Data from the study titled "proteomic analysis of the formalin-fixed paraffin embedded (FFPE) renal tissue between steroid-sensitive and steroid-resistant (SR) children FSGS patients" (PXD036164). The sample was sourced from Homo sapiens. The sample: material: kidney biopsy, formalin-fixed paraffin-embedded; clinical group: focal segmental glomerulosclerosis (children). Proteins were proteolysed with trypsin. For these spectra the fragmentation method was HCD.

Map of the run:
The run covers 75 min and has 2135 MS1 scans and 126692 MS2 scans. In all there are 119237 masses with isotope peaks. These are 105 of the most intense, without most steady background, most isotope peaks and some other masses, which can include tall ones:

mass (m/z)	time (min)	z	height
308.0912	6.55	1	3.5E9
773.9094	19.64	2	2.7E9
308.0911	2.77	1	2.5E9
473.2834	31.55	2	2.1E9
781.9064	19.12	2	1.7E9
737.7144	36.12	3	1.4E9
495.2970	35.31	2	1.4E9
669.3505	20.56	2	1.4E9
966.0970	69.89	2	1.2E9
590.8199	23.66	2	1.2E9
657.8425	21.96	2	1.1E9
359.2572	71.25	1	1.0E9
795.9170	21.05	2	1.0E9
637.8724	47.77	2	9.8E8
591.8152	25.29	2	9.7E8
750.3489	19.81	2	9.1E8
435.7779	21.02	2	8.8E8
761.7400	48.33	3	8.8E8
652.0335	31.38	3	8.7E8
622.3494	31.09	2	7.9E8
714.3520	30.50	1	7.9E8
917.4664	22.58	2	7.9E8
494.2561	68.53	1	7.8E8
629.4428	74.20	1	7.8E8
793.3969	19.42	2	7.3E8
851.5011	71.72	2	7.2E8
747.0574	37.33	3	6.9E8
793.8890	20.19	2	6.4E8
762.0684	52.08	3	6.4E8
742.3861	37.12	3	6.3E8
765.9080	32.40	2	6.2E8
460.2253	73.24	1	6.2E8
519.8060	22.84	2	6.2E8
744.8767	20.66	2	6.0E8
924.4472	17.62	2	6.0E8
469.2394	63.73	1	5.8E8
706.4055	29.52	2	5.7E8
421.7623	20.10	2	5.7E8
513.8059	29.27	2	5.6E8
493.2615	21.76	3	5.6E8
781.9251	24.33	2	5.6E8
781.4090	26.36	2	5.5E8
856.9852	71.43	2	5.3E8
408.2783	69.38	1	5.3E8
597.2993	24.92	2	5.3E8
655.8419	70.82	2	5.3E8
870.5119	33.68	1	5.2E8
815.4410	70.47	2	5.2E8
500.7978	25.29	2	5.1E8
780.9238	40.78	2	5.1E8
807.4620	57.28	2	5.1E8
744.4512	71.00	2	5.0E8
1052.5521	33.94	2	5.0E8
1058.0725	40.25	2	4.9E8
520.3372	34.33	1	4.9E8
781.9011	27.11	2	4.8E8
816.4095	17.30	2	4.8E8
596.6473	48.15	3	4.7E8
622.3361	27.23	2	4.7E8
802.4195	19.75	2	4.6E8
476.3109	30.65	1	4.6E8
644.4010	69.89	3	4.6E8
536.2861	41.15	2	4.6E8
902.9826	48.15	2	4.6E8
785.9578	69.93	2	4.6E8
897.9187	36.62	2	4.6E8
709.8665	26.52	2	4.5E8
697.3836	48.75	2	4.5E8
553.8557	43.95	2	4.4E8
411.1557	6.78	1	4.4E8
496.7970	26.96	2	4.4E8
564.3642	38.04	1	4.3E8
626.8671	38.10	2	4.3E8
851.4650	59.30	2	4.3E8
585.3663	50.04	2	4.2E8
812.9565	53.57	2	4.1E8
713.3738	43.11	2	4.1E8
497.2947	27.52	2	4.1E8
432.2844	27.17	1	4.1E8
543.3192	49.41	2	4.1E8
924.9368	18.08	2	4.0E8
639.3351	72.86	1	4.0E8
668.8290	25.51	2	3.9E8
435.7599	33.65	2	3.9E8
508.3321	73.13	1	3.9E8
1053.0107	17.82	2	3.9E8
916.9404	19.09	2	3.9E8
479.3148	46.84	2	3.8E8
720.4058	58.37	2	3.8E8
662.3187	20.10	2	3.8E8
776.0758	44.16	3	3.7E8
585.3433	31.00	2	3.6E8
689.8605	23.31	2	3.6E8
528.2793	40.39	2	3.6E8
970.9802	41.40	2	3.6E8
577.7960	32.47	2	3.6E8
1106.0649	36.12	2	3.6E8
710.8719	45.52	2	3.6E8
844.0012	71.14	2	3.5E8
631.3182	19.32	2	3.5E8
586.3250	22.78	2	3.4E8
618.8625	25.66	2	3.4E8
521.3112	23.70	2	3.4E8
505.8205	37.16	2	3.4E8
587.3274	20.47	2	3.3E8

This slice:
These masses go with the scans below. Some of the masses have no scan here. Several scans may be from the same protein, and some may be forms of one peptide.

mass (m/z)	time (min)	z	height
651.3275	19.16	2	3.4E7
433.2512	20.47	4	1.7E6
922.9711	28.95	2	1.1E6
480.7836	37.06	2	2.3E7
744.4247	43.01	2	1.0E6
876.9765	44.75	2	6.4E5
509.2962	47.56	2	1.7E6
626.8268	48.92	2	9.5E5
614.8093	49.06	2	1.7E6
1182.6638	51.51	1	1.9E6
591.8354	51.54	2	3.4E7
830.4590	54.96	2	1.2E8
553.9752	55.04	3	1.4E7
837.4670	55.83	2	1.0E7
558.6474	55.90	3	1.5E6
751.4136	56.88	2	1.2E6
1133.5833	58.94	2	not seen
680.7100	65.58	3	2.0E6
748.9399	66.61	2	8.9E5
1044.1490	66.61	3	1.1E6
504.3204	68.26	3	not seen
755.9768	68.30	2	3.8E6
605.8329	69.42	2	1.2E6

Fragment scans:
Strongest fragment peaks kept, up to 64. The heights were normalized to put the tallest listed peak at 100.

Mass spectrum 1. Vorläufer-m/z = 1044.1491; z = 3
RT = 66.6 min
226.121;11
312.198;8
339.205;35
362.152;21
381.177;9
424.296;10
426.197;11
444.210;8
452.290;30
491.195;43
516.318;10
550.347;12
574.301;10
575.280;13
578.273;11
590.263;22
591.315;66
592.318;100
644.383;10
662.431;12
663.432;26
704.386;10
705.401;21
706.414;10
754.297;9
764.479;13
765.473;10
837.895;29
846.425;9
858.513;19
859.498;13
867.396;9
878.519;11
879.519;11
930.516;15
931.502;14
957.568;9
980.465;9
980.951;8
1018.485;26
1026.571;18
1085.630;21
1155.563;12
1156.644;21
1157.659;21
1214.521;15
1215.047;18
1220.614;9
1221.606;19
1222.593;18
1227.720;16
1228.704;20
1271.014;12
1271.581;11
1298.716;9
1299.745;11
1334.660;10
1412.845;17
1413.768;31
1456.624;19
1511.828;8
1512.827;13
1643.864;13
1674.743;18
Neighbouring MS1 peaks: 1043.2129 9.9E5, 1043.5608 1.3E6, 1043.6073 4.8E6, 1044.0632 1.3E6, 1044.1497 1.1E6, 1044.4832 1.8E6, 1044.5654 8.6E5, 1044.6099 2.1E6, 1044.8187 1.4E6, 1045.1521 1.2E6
Explained peaks: 644.383 (y5), 846.425 (y7 +SD), 1018.485 (y9 +GD), 578.273 (y10²⁺ +H), 1674.743 (y15), 837.895 (y15²⁺), 980.465 (y18²⁺ +GID), 1214.521 (y22²⁺), 362.152 (b2 +[Formyl]-FW), 491.195 (b3 +E), 590.263 (b4 +V), 1456.624 (b12), 444.210 (internal SDLQ)
Possible sequences:
1) [Formyl]-FWEVISDEHGIDPTGTYHGDSDLQLDR: 35%

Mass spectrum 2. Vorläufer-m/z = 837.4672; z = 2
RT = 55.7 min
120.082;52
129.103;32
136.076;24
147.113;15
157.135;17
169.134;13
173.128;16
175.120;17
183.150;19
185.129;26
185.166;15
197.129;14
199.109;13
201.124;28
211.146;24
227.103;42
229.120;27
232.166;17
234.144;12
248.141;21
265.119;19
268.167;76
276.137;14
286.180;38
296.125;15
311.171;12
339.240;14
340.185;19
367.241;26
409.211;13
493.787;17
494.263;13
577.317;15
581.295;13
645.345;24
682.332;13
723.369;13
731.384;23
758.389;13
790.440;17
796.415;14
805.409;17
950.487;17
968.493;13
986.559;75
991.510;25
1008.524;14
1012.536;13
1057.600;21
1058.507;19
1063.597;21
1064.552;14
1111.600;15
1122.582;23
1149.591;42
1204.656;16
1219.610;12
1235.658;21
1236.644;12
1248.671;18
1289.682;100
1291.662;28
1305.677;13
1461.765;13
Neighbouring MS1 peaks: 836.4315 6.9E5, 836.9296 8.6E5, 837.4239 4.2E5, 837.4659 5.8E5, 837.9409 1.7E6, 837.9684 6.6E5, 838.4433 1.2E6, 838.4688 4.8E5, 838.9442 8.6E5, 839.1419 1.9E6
Explained peaks: nothing assigned
Possible sequences: unknown

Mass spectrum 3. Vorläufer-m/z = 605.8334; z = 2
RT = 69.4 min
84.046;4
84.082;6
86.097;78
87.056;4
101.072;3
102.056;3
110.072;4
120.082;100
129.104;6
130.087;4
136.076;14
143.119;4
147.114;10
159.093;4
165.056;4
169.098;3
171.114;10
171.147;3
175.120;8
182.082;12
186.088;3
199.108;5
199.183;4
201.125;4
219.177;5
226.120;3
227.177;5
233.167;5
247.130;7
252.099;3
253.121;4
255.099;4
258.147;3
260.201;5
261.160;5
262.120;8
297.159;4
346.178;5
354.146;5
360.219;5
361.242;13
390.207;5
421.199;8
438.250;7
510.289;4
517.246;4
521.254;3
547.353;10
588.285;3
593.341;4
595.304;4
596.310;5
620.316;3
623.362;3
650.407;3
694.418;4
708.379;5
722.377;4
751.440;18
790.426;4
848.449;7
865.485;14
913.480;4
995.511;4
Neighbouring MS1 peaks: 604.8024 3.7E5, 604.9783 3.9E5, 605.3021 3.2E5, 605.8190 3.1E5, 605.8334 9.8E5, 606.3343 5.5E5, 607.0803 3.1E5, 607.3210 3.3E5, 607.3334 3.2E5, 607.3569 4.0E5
Explained peaks: 147.114 (y1 +K), 260.201 (y2 +L), 361.242 (y3 +T), 547.353 (y5 +SV), 694.418 (y6 +F), 751.440 (y7 +G), 865.485 (y8 +N), 199.108 (b2 +[Formyl]-GI), 346.178 (b3 +F), 517.246 (b5 +NG), 129.104 (y1-H2O), 130.087 (y1-NH3), 848.449 (y8-NH3), 171.114 (a2), 201.125 (internal VT), 233.167 (internal IF-CO), 261.160 (internal IF), 262.120 (internal FN), 84.082 (immonium K-NH3), 86.097 (immonium L/I), 87.056 (immonium N), 120.082 (immonium F)
Possible sequences:
1) [Formyl]-GIFNGFSVTLK: 85%

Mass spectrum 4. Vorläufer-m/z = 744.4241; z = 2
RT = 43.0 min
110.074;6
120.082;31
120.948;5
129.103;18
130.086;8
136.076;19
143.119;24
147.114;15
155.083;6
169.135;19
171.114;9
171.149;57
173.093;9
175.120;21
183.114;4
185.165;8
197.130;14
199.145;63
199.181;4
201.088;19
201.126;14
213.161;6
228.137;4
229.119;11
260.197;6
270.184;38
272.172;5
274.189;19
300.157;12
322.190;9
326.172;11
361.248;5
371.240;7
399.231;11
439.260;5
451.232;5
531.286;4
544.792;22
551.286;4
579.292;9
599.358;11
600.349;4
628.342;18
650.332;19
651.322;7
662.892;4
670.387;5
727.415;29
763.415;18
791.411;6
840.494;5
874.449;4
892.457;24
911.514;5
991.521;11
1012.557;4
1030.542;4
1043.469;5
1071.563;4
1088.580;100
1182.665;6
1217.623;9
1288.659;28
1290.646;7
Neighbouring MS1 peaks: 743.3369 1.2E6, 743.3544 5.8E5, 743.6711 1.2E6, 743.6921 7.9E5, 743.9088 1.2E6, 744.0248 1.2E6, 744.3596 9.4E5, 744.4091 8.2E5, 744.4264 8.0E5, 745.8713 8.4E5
Explained peaks: 147.114 (y1 +K), 260.197 (y2 +L), 361.248 (y3 +T), 1012.557 (y9), 1182.665 (y11 +GI), 662.892 (y12²⁺ +K[Methyl]), 129.103 (y1-H2O), 130.086 (y1-NH3), 120.082 (immonium F), 136.076 (immonium Y)
Possible sequences:
1) YK[Methyl]GIFNGFSVTLK: 40%

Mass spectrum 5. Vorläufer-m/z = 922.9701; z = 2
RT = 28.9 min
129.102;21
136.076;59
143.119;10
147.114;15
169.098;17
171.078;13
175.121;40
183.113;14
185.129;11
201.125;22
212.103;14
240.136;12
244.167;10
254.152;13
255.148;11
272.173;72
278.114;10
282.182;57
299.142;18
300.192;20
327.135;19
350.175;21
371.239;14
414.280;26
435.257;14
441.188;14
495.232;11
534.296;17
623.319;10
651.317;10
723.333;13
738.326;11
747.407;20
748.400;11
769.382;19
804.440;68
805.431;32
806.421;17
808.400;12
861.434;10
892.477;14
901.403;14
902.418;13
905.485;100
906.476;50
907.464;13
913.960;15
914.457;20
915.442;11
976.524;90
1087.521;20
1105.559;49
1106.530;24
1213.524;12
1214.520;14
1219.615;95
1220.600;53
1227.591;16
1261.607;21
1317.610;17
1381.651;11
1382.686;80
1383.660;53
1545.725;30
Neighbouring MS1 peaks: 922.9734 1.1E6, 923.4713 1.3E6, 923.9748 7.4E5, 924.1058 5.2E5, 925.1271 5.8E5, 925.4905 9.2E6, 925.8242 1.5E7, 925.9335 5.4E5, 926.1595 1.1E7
Explained peaks: 175.121 (y1 +R), 272.173 (y2 +P), 371.239 (y3 +V), 534.296 (y4 +Y), 747.407 (y6 +GK[Formyl]), 804.440 (y7 +G), 905.485 (y8 +T), 976.524 (y9 +A), 1105.559 (y10 +E), 1219.615 (y11 +N), 1382.686 (y12 +Y), 1545.725 (y13 +Y), 201.125 (b2 +IS), 300.192 (b3 +V), 255.148 (y2-NH3), 183.113 (b2-H2O), 282.182 (b3-H2O), 723.333 (b6-NH3), 913.960 (precursor-H2O²⁺), 914.457 (precursor-NH3²⁺), 278.114 (internal YN), 299.142 (internal YY-CO), 327.135 (internal YY), 136.076 (immonium Y)
Possible sequences:
1) ISVYYNEATGGK[Formyl]YVPR: 90%

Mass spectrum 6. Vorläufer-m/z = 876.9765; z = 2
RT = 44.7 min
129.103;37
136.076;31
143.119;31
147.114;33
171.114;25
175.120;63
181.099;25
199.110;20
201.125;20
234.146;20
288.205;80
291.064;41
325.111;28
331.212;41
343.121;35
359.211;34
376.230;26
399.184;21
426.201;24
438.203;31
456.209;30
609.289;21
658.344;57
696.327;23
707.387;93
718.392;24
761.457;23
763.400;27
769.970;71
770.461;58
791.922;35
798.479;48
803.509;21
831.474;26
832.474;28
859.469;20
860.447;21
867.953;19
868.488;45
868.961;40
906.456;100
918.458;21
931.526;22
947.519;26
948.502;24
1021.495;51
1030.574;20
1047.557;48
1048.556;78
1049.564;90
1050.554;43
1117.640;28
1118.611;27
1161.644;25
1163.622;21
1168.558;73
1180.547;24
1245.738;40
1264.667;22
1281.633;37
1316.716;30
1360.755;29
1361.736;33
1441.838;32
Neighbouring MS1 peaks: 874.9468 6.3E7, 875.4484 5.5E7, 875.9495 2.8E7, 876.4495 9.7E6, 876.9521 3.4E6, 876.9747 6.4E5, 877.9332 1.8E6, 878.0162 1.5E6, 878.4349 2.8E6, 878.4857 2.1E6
Explained peaks: 175.120 (y1 +R), 331.212 (y3 +GV), 931.526 (y8), 1117.640 (y10 +SV), 718.392 (y13²⁺ +NGF), 791.922 (y14²⁺ +F), 171.114 (b2 +GI), 906.456 (b9-NH3), 1161.644 (b11-NH3), 143.119 (a2), 867.953 (precursor-H2O²⁺)
Possible sequences:
1) GIFNGFSVTLK[Methyl]EDGVR: 45%
2) GIFNGFSVTLKE[Methyl]DGVR: 15%
3) GIFNGFSVTLKED[Methyl]GVR: 10%
Positional isomers that this scan does not fully resolve.

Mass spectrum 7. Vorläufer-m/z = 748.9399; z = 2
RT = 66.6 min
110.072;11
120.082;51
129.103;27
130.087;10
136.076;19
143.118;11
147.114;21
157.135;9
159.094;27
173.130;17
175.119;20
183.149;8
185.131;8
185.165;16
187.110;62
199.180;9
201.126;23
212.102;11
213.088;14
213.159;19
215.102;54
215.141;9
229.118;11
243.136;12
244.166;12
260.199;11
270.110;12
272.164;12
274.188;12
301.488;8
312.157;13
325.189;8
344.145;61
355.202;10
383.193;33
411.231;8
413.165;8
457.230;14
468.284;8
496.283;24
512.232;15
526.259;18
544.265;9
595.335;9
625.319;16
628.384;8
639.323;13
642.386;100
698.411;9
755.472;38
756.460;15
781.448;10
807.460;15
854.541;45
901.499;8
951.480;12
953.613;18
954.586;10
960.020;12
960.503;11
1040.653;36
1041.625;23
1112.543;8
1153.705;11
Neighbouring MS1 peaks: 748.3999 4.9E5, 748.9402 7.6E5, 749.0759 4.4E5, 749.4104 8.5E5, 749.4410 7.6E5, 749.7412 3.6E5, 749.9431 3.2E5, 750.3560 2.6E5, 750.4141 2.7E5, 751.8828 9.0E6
Explained peaks: 147.114 (y1 +K), 260.199 (y2 +I), 642.386 (y6), 755.472 (y7 +L), 854.541 (y8 +V), 953.613 (y9 +V), 1040.653 (y10 +S), 215.102 (b2 +DV), 344.145 (b3 +E), 457.230 (b4 +L), 544.265 (b5 +S), 129.103 (y1-H2O), 130.087 (y1-NH3), 526.259 (b5-H2O), 625.319 (b6-H2O), 187.110 (a2), 173.130 (internal LS-CO), 201.126 (internal LS), 215.141 (internal EL-CO), 229.118 (internal VE), 243.136 (internal EL), 270.110 (internal PGD), 383.193 (internal LPGD), 496.283 (internal PGDII)
Possible sequences:
1) DVELSVVLPGDIIK: 99%

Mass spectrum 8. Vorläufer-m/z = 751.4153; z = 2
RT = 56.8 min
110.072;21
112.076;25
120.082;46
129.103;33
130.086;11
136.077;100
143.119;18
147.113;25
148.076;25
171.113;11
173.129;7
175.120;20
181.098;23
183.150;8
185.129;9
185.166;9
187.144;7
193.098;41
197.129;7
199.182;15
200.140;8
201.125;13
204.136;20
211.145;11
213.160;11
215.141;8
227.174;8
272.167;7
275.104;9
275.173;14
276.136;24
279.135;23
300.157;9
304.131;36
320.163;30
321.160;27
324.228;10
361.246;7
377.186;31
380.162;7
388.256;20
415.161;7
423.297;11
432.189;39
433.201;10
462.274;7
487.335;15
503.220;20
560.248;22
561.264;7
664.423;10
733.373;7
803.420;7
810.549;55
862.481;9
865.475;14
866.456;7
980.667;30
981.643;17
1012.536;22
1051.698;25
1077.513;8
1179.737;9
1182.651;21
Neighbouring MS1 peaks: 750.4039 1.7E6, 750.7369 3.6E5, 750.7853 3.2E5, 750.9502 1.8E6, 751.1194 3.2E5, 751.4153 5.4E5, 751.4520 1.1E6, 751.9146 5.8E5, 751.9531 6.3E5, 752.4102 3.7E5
Relative to scan 3, the neutral mass is about 291.16 Da heavier. Shared peaks include scan 3's y1, y3 and y8.
Explained peaks: 147.113 (y1 +K), 361.246 (y3 +TL), 865.475 (y8), 1012.536 (y9 +F), 1182.651 (y11 +GI), 320.163 (b2 +YK[Formyl]), 377.186 (b3 +G), 129.103 (y1-H2O), 130.086 (y1-NH3), 733.373 (b6-H2O), 120.082 (immonium F), 136.077 (immonium Y)
Possible sequences:
1) YK[Formyl]GIFNGFSVTLK: 55%
2) [Formyl]-YKGIFNGFSVTLK: 35%
Positional isomers that this scan does not fully resolve.

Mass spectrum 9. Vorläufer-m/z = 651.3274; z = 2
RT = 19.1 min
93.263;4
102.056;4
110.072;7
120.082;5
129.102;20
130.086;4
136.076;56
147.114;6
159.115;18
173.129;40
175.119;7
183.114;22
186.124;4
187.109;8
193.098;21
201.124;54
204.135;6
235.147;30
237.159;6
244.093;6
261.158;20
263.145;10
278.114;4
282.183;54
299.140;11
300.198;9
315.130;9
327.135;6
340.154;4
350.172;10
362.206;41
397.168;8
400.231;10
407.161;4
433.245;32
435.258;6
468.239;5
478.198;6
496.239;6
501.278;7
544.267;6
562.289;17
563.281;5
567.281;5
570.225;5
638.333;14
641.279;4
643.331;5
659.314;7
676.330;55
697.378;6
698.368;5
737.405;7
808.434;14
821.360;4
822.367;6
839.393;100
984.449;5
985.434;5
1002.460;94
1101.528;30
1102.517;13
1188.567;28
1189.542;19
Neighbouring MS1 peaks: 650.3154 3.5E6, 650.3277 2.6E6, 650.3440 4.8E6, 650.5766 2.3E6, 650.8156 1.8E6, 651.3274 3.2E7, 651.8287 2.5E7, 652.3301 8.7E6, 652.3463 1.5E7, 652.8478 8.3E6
Relative to scan 5, this peptide measures about 543.29 Da lighter. Shared peaks include scan 5's b2 and b3. Moved by the same mass: that scan's y7 to 261.158 (y3 here), y8 to 362.206 (y4 here), y9 to 433.245 (y5 here), y11 to 676.330 (y7 here), y12 to 839.393 (y8 here).
Explained peaks: 147.114 (y1 +K), 204.135 (y2 +G), 261.158 (y3 +G), 362.206 (y4 +T), 433.245 (y5 +A), 562.289 (y6 +E), 676.330 (y7 +N), 839.393 (y8 +Y), 1002.460 (y9 +Y), 1101.528 (y10 +V), 1188.567 (y11 +S), 201.124 (b2 +IS), 300.198 (b3 +V), 129.102 (y1-H2O), 130.086 (y1-NH3), 186.124 (y2-H2O), 187.109 (y2-NH3), 822.367 (y8-NH3), 984.449 (y9-H2O), 985.434 (y9-NH3), 183.114 (b2-H2O), 282.183 (b3-H2O), 173.129 (a2), 244.093 (internal NE), 278.114 (internal YN), 299.140 (internal YY-CO), 315.130 (internal NEA), 327.135 (internal YY), 350.172 (internal SVY), 407.161 (internal YNE), 478.198 (internal YNEA), 570.225 (internal YYNE), 102.056 (immonium E), 136.076 (immonium Y)
Possible sequences:
1) ISVYYNEATGGK: 99%

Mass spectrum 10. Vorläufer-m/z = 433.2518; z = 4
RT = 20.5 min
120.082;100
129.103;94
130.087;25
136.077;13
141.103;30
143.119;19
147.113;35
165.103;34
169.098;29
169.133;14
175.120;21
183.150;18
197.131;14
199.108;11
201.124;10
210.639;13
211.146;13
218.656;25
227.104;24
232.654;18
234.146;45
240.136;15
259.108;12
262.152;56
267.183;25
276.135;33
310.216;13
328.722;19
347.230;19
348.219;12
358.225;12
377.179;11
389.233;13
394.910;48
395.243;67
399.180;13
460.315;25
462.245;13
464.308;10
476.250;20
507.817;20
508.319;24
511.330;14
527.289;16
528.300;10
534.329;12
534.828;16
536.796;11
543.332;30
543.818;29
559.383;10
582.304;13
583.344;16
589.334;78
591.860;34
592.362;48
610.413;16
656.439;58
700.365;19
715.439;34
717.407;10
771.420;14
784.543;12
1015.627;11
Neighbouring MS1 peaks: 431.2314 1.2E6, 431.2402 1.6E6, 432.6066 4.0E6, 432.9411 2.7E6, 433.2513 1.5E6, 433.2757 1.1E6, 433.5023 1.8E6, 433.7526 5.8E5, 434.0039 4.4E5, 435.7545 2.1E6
Explained peaks: 147.113 (y1 +K), 715.439 (y6), 358.225 (y6²⁺), 536.796 (y9²⁺ +PEM), 211.146 (b2 +LP), 464.308 (b4 +RP), 232.654 (b4²⁺), 129.103 (y1-H2O), 130.087 (y1-NH3), 175.120 (b3-H2O²⁺), 183.150 (a2)
Possible sequences:
1) LPRPPPPEMPESLK[Methyl]K: 25%
2) LPRPPPPEMPE[Methyl]SLKK: 10%
Positional isomers that this scan does not fully resolve.

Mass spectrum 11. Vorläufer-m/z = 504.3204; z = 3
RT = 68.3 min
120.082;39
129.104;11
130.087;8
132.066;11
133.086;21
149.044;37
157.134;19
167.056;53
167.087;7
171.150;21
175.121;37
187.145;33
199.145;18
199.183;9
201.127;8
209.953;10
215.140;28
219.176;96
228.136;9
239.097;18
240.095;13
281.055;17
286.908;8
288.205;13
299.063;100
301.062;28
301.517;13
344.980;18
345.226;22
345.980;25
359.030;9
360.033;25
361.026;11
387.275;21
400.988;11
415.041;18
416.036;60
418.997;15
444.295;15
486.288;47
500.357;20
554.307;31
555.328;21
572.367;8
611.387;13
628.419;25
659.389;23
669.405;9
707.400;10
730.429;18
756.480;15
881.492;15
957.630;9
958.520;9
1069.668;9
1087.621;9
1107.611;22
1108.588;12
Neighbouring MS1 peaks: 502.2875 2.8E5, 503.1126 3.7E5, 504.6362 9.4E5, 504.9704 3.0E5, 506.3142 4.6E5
Explained peaks: 175.121 (y1 +R), 288.205 (y2 +L), 387.275 (y3 +V), 500.357 (y4 +L), 628.419 (y5 +Q), 756.480 (y6 +Q), 1069.668 (y9 +LSL), 215.140 (b2 +TL), 611.387 (y5-NH3), 187.145 (a2)
Possible sequences:
1) TLVQLSLQQLVLR: 99%

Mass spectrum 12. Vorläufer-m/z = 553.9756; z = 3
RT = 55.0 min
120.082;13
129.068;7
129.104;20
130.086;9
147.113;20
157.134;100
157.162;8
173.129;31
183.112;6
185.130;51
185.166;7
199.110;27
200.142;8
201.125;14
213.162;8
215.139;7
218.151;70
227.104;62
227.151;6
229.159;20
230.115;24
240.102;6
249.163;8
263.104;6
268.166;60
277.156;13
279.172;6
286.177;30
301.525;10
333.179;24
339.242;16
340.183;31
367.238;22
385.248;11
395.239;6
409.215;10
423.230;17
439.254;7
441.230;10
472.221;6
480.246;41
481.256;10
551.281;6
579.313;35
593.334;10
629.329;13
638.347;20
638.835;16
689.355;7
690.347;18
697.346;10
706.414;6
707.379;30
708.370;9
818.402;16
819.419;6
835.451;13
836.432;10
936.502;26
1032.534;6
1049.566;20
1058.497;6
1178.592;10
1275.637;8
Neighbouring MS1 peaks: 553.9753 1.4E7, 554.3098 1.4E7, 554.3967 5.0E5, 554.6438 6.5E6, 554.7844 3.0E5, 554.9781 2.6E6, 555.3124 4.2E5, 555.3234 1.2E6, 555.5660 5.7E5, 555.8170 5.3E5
Explained peaks: 147.113 (y1 +K), 218.151 (y2 +A), 333.179 (y3 +D), 480.246 (y4 +F), 579.313 (y5 +V), 707.379 (y6 +Q), 1049.566 (y9 +LTQ), 1178.592 (y10 +E), 1275.637 (y11 +P), 185.130 (b2 +AL), 286.177 (b3 +T), 385.248 (b4 +V), 129.104 (y1-H2O), 130.086 (y1-NH3), 201.125 (y2-NH3), 689.355 (y6-H2O), 690.347 (y6-NH3), 818.402 (y7-NH3), 409.215 (y7-H2O²⁺), 1032.534 (y9-NH3), 629.329 (y11-H2O²⁺), 268.166 (b3-H2O), 367.238 (b4-H2O), 593.334 (b6-H2O), 706.414 (b7-H2O), 936.502 (b9-NH3), 157.134 (a2), 199.110 (internal PE-CO), 215.139 (internal LT), 227.104 (internal PE), 230.115 (internal TQ), 263.104 (internal FD), 439.254 (internal VPEL), 120.082 (immonium F)
Possible sequences:
1) ALTVPELTQQVFDAK: 99%

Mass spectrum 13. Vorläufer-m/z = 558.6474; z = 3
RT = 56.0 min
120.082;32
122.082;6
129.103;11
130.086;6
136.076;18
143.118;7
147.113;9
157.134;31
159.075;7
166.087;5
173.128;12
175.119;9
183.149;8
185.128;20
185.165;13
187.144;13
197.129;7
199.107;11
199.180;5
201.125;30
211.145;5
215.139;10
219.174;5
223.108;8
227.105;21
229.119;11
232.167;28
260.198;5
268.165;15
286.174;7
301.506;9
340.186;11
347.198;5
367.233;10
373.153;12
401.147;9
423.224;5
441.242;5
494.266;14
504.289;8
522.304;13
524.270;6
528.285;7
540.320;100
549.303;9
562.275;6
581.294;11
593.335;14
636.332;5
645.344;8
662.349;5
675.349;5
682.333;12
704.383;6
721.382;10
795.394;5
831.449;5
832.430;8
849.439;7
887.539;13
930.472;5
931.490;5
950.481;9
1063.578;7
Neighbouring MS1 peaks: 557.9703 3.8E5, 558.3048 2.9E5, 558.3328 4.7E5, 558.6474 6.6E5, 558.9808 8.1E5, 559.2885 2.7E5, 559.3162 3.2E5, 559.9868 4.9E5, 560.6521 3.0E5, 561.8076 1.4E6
Explained peaks: nothing assigned
Possible sequences: not identified

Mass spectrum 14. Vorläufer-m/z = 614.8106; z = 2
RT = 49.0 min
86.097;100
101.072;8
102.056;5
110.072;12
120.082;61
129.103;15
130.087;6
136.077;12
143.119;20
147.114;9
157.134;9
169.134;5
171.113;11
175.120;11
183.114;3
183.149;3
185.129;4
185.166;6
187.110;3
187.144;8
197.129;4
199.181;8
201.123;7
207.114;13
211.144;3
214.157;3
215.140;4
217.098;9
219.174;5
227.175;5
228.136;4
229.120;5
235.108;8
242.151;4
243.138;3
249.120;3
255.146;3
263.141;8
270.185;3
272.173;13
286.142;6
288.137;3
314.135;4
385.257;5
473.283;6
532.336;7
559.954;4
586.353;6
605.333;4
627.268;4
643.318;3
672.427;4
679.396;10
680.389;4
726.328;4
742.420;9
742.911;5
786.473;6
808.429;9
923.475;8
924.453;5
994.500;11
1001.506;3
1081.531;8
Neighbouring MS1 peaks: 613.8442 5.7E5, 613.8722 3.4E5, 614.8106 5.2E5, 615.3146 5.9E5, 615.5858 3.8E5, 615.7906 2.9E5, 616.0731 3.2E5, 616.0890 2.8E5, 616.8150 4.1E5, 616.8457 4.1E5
Explained peaks: 175.120 (y1 +R), 272.173 (y2 +P), 385.257 (y3 +I), 679.396 (y5 +FF), 808.429 (y6 +E), 923.475 (y7 +D), 994.500 (y8 +A), 1081.531 (y9 +S), 235.108 (b2 +FS), 255.146 (y2-NH3), 217.098 (b2-H2O), 288.137 (b3-H2O), 207.114 (a2), 183.149 (internal IP-CO), 211.144 (internal IP), 86.097 (immonium L/I), 102.056 (immonium E), 120.082 (immonium F)
Possible sequences:
1) FSADEFFIPR: 99%

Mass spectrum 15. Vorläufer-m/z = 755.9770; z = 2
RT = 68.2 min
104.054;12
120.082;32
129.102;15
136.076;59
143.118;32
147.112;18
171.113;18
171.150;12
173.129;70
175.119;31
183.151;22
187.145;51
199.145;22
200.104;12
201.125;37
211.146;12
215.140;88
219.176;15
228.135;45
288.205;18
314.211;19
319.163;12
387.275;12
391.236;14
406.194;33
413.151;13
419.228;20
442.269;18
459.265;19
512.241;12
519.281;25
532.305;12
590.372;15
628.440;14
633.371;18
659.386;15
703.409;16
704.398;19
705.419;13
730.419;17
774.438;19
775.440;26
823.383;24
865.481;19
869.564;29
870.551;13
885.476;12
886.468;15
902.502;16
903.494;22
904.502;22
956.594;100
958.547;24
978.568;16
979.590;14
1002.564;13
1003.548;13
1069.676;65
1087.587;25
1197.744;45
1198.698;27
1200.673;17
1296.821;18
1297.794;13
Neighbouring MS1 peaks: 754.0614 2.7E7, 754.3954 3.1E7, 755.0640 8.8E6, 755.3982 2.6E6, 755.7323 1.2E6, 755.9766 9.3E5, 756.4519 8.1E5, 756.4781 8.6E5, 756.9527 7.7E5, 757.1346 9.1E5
Same neutral mass as scan 11, in a different charge state and at about the same time. Shared peaks include that scan's b2, y1, y2, y3 and y9.
Explained peaks: 175.119 (y1 +R), 288.205 (y2 +L), 387.275 (y3 +V), 869.564 (y7), 956.594 (y8 +S), 1069.676 (y9 +L), 1197.744 (y10 +Q), 1296.821 (y11 +V), 215.140 (b2 +TL), 314.211 (b3 +V), 442.269 (b4 +Q), 590.372 (y10-H2O²⁺), 187.145 (a2)
Possible sequences:
1) TLVQLSLQQLVLR: 99%

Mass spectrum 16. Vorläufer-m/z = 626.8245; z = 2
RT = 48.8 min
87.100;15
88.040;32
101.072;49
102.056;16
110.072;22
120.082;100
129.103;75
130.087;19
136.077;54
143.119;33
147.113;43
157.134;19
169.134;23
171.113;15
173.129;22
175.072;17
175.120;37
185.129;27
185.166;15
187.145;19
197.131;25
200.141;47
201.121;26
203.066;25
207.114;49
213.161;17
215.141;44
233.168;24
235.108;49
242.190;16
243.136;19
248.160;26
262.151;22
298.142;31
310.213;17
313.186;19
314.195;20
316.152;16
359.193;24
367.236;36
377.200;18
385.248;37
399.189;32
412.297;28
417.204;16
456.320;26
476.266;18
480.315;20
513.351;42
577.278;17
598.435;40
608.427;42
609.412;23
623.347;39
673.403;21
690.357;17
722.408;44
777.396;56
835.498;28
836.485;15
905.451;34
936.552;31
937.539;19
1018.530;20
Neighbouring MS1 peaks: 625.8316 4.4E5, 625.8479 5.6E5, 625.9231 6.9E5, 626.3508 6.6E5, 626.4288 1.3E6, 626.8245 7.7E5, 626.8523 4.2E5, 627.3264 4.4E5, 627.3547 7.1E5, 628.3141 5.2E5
Explained peaks: 175.120 (y1 +R), 577.278 (y4 +EC[Carbamidomethyl]L), 690.357 (y5 +L), 777.396 (y6 +S), 905.451 (y7 +Q), 1018.530 (y8 +L), 235.108 (b2 +SF), 207.114 (a2), 101.072 (immonium Q), 102.056 (immonium E), 120.082 (immonium F)
Possible sequences:
1) SFLQSLEC[Carbamidomethyl]LR: 99%

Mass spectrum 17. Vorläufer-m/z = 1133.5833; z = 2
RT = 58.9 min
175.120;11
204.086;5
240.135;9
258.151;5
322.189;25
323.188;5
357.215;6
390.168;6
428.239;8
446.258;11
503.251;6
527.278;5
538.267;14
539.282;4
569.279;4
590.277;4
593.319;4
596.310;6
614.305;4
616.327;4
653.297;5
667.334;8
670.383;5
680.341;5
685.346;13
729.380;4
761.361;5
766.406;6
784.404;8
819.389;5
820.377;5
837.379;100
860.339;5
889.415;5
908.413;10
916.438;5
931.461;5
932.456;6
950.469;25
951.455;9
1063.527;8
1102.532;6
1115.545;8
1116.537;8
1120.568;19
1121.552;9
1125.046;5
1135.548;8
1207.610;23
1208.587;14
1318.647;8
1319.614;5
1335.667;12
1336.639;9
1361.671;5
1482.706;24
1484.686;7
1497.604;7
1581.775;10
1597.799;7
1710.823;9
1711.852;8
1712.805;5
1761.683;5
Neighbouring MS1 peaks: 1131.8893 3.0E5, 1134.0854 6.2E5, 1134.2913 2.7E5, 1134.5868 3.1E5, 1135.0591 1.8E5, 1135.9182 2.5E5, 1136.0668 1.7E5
Explained peaks: 175.120 (y1 +R), 322.189 (y2 +F), 538.267 (y4 +TD), 653.297 (y5 +D), 837.379 (y7 +PS), 950.469 (y8 +I), 1063.527 (y9 +I), 1120.568 (y10 +G), 1207.610 (y11 +S), 1335.667 (y12 +Q), 1482.706 (y13 +F), 1581.775 (y14 +V), 1710.823 (y15 +E), 258.151 (b3 +ASV), 357.215 (b4 +V), 685.346 (b7 +AQE), 784.404 (b8 +V), 932.456 (y8-H2O), 1102.532 (y10-H2O), 1318.647 (y12-NH3), 240.135 (b3-H2O), 539.282 (b6-NH3), 667.334 (b7-H2O), 766.406 (b8-H2O), 1711.852 (b17-NH3), 1125.046 (precursor-NH3²⁺)
Possible sequences:
1) ASVVAQEVFQSGIIPSDTDFR: 99%

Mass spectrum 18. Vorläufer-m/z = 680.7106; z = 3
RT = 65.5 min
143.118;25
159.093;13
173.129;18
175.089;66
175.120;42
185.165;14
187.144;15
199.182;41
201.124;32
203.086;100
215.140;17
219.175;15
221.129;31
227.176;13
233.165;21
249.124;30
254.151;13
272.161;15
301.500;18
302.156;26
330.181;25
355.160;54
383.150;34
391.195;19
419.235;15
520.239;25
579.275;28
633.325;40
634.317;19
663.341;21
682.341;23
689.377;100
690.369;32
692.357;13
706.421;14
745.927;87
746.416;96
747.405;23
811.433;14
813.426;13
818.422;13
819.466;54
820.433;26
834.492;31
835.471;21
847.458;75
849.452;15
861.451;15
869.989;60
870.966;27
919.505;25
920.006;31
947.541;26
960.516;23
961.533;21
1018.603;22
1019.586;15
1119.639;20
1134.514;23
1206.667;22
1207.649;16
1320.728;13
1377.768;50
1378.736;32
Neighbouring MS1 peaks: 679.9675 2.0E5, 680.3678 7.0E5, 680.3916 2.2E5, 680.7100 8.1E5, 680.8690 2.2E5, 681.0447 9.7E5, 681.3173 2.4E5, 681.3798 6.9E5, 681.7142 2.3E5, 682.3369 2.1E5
Explained peaks: 175.120 (y1 +R), 706.421 (y5), 834.492 (y6 +Q), 1018.603 (y8 +AI), 1119.639 (y9 +T), 1206.667 (y10 +S), 1320.728 (y11 +N), 1377.768 (y12 +G), 689.377 (y12²⁺), 745.927 (y13²⁺ +I), 819.466 (y14²⁺ +F), 869.989 (y15²⁺ +T), 919.505 (y16²⁺ +V), 203.086 (b2 +MA), 302.156 (b3 +V), 663.341 (b6 +TFI), 861.451 (y15-NH3²⁺), 175.089 (a2), 254.151 (internal AVT-H2O), 272.161 (internal AVT), 920.006 (y16²⁺ isotope)
Possible sequences:
1) MAVTFIGNSTAIQELFK[Methyl]R: 60%
2) MAVTFIGNSTAIQE[Methyl]LFKR: 25%
Positional isomers that this scan does not fully resolve.

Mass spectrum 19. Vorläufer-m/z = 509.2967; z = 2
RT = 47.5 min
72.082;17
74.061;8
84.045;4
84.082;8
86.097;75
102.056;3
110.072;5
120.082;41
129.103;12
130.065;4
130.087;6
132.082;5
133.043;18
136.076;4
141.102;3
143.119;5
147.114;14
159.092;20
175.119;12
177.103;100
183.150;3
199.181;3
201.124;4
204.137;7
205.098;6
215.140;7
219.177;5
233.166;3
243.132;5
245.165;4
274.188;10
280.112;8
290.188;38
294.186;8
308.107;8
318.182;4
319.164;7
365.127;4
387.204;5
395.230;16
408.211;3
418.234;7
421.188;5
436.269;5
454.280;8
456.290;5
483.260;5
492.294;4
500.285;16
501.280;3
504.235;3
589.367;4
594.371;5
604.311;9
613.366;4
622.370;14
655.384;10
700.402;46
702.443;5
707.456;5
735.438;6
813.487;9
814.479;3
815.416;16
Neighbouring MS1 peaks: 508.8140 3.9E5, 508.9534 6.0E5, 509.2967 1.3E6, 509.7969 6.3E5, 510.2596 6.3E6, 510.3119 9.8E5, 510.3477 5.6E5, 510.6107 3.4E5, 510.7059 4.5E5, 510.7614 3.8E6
Explained peaks: 175.119 (y1 +R), 274.188 (y2 +V), 500.285 (y4 +PE), 613.366 (y5 +L), 700.402 (y6 +S), 813.487 (y7 +L), 205.098 (b1 +[Carbamidomethyl]-F), 318.182 (b2 +L), 483.260 (y4-NH3), 387.204 (b3-H2O), 177.103 (a1), 290.188 (a2), 201.124 (internal LS), 72.082 (immonium V), 84.045 (immonium E-H2O), 86.097 (immonium L/I), 102.056 (immonium E), 120.082 (immonium F)
Possible sequences:
1) [Carbamidomethyl]-FLSLPEVR: 85%

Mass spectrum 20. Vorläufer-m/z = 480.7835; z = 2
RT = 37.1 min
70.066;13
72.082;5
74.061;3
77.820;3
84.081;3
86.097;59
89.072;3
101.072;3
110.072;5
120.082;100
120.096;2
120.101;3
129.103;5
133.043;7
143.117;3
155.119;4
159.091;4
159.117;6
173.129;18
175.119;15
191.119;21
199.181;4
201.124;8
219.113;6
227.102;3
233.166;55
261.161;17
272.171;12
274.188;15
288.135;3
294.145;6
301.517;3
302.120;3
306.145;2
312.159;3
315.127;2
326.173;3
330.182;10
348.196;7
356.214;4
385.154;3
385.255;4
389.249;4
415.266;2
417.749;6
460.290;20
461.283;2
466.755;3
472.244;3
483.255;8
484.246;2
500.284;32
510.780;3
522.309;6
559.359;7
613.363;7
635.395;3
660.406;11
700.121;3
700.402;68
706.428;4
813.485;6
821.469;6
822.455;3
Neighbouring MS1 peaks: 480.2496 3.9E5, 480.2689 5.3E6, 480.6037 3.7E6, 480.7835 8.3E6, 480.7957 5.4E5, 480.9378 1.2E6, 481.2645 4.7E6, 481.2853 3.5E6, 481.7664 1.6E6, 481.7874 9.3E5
Compared with scan 19, the neutral mass is about 57.03 Da lighter. The peaks in common include that scan's y1, y2, y4, y5, y6 and y7. Moved by the same mass: that scan's b2 to 261.161.
Explained peaks: 175.119 (y1 +R), 274.188 (y2 +V), 500.284 (y4 +PE), 613.363 (y5 +L), 700.402 (y6 +S), 813.485 (y7 +L), 261.161 (b2 +FL), 348.196 (b3 +S), 461.283 (b4 +L), 483.255 (y4-NH3), 330.182 (b3-H2O), 233.166 (a2), 173.129 (internal LS-CO), 201.124 (internal LS), 227.102 (internal PE), 326.173 (internal PEV), 70.066 (immonium P), 72.082 (immonium V), 86.097 (immonium L/I), 120.082 (immonium F)
Possible sequences:
1) FLSLPEVR: 99%

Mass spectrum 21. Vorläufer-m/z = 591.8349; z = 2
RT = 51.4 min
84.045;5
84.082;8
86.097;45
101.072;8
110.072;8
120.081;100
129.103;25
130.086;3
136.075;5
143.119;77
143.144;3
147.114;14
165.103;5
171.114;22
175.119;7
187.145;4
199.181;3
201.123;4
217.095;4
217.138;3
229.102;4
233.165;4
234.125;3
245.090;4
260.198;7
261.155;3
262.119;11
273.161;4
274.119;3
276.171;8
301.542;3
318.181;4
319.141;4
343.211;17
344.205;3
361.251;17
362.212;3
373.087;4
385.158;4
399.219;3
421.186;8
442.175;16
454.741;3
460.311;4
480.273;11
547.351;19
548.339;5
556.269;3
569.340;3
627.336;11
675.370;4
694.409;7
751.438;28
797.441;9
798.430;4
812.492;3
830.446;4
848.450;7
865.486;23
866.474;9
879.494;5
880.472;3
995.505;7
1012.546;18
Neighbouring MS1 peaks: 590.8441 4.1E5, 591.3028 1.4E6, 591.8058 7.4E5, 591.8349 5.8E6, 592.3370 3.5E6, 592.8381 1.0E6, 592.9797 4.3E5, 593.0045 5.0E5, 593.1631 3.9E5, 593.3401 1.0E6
Compared with scan 3, this peptide measures about 28.00 Da lighter. Shared peaks include that scan's y1, y2, y3, y5, y6, y7 and y8. Moved by the same mass: scan 3's b2 to 171.114, b3 to 318.181.
Explained peaks: 147.114 (y1 +K), 260.198 (y2 +L), 361.251 (y3 +T), 460.311 (y4 +V), 547.351 (y5 +S), 694.409 (y6 +F), 751.438 (y7 +G), 865.486 (y8 +N), 1012.546 (y9 +F), 171.114 (b2 +GI), 318.181 (b3 +F), 129.103 (y1-H2O), 130.086 (y1-NH3), 848.450 (y8-NH3), 995.505 (y9-NH3), 143.119 (a2), 201.123 (internal VT), 234.125 (internal FN-CO), 262.119 (internal FN), 319.141 (internal FNG), 84.082 (immonium K-NH3), 86.097 (immonium L/I), 120.081 (immonium F)
Possible sequences:
1) GIFNGFSVTLK: 99%

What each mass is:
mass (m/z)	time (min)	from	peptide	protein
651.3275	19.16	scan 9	ISVYYNEATGGK	TUBB
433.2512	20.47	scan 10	LPRPPPPEMPESLK[Methyl]K (only a guess)	SLC25A3, if the peptide is right
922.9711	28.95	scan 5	ISVYYNEATGGK[Formyl]YVPR	TUBB
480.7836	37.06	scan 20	FLSLPEVR	CPVL
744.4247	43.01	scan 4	YK[Methyl]GIFNGFSVTLK (only a guess)	SLC25A3, if the peptide is right
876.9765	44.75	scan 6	GIFNGFSVTLK[Methyl]EDGVR (only a guess)	SLC25A3, if the peptide is right
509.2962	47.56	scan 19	[Carbamidomethyl]-FLSLPEVR	CPVL
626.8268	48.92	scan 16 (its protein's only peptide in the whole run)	SFLQSLEC[Carbamidomethyl]LR	C11orf96 (rests on one peptide)
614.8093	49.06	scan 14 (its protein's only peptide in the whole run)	FSADEFFIPR	ZBTB8OS (rests on one peptide)
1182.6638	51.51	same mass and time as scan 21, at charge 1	GIFNGFSVTLK	SLC25A3
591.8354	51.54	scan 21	GIFNGFSVTLK	SLC25A3
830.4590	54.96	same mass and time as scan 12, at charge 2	ALTVPELTQQVFDAK	TUBB
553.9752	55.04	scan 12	ALTVPELTQQVFDAK	TUBB
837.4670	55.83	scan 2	unknown	-
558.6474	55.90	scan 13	unknown	-
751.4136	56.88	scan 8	YK[Formyl]GIFNGFSVTLK (site uncertain)	SLC25A3
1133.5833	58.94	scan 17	ASVVAQEVFQSGIIPSDTDFR	ERMP1
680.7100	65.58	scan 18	MAVTFIGNSTAIQELFK[Methyl]R (site uncertain)	TUBB
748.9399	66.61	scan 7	DVELSVVLPGDIIK	COBLL1
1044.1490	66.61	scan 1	[Formyl]-FWEVISDEHGIDPTGTYHGDSDLQLDR (only a guess)	TUBB, if the peptide is right
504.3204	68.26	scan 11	TLVQLSLQQLVLR	ERMP1
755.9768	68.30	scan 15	TLVQLSLQQLVLR	ERMP1
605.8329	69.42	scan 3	[Formyl]-GIFNGFSVTLK	SLC25A3

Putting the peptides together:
- Scans 3, 8 and 21: 2 peptides of Solute carrier family 25 member 3 (SLC25A3, Q00325). These scans cover residues 100-112 of its 362 residues. Scans 4, 6 and 10 may belong here too.
- Scans 5, 9, 12 and 18: 4 peptides of Tubulin beta chain (TUBB, P07437). These scans cover residues 47-62, 283-297 and 363-380 of its 444 residues. Scan 1 may belong here too.
- Scans 11, 15 and 17: 2 peptides of Endoplasmic reticulum metallopeptidase 1 (ERMP1, Q7Z2K6). These scans cover residues 86-98 and 311-331 of its 904 residues.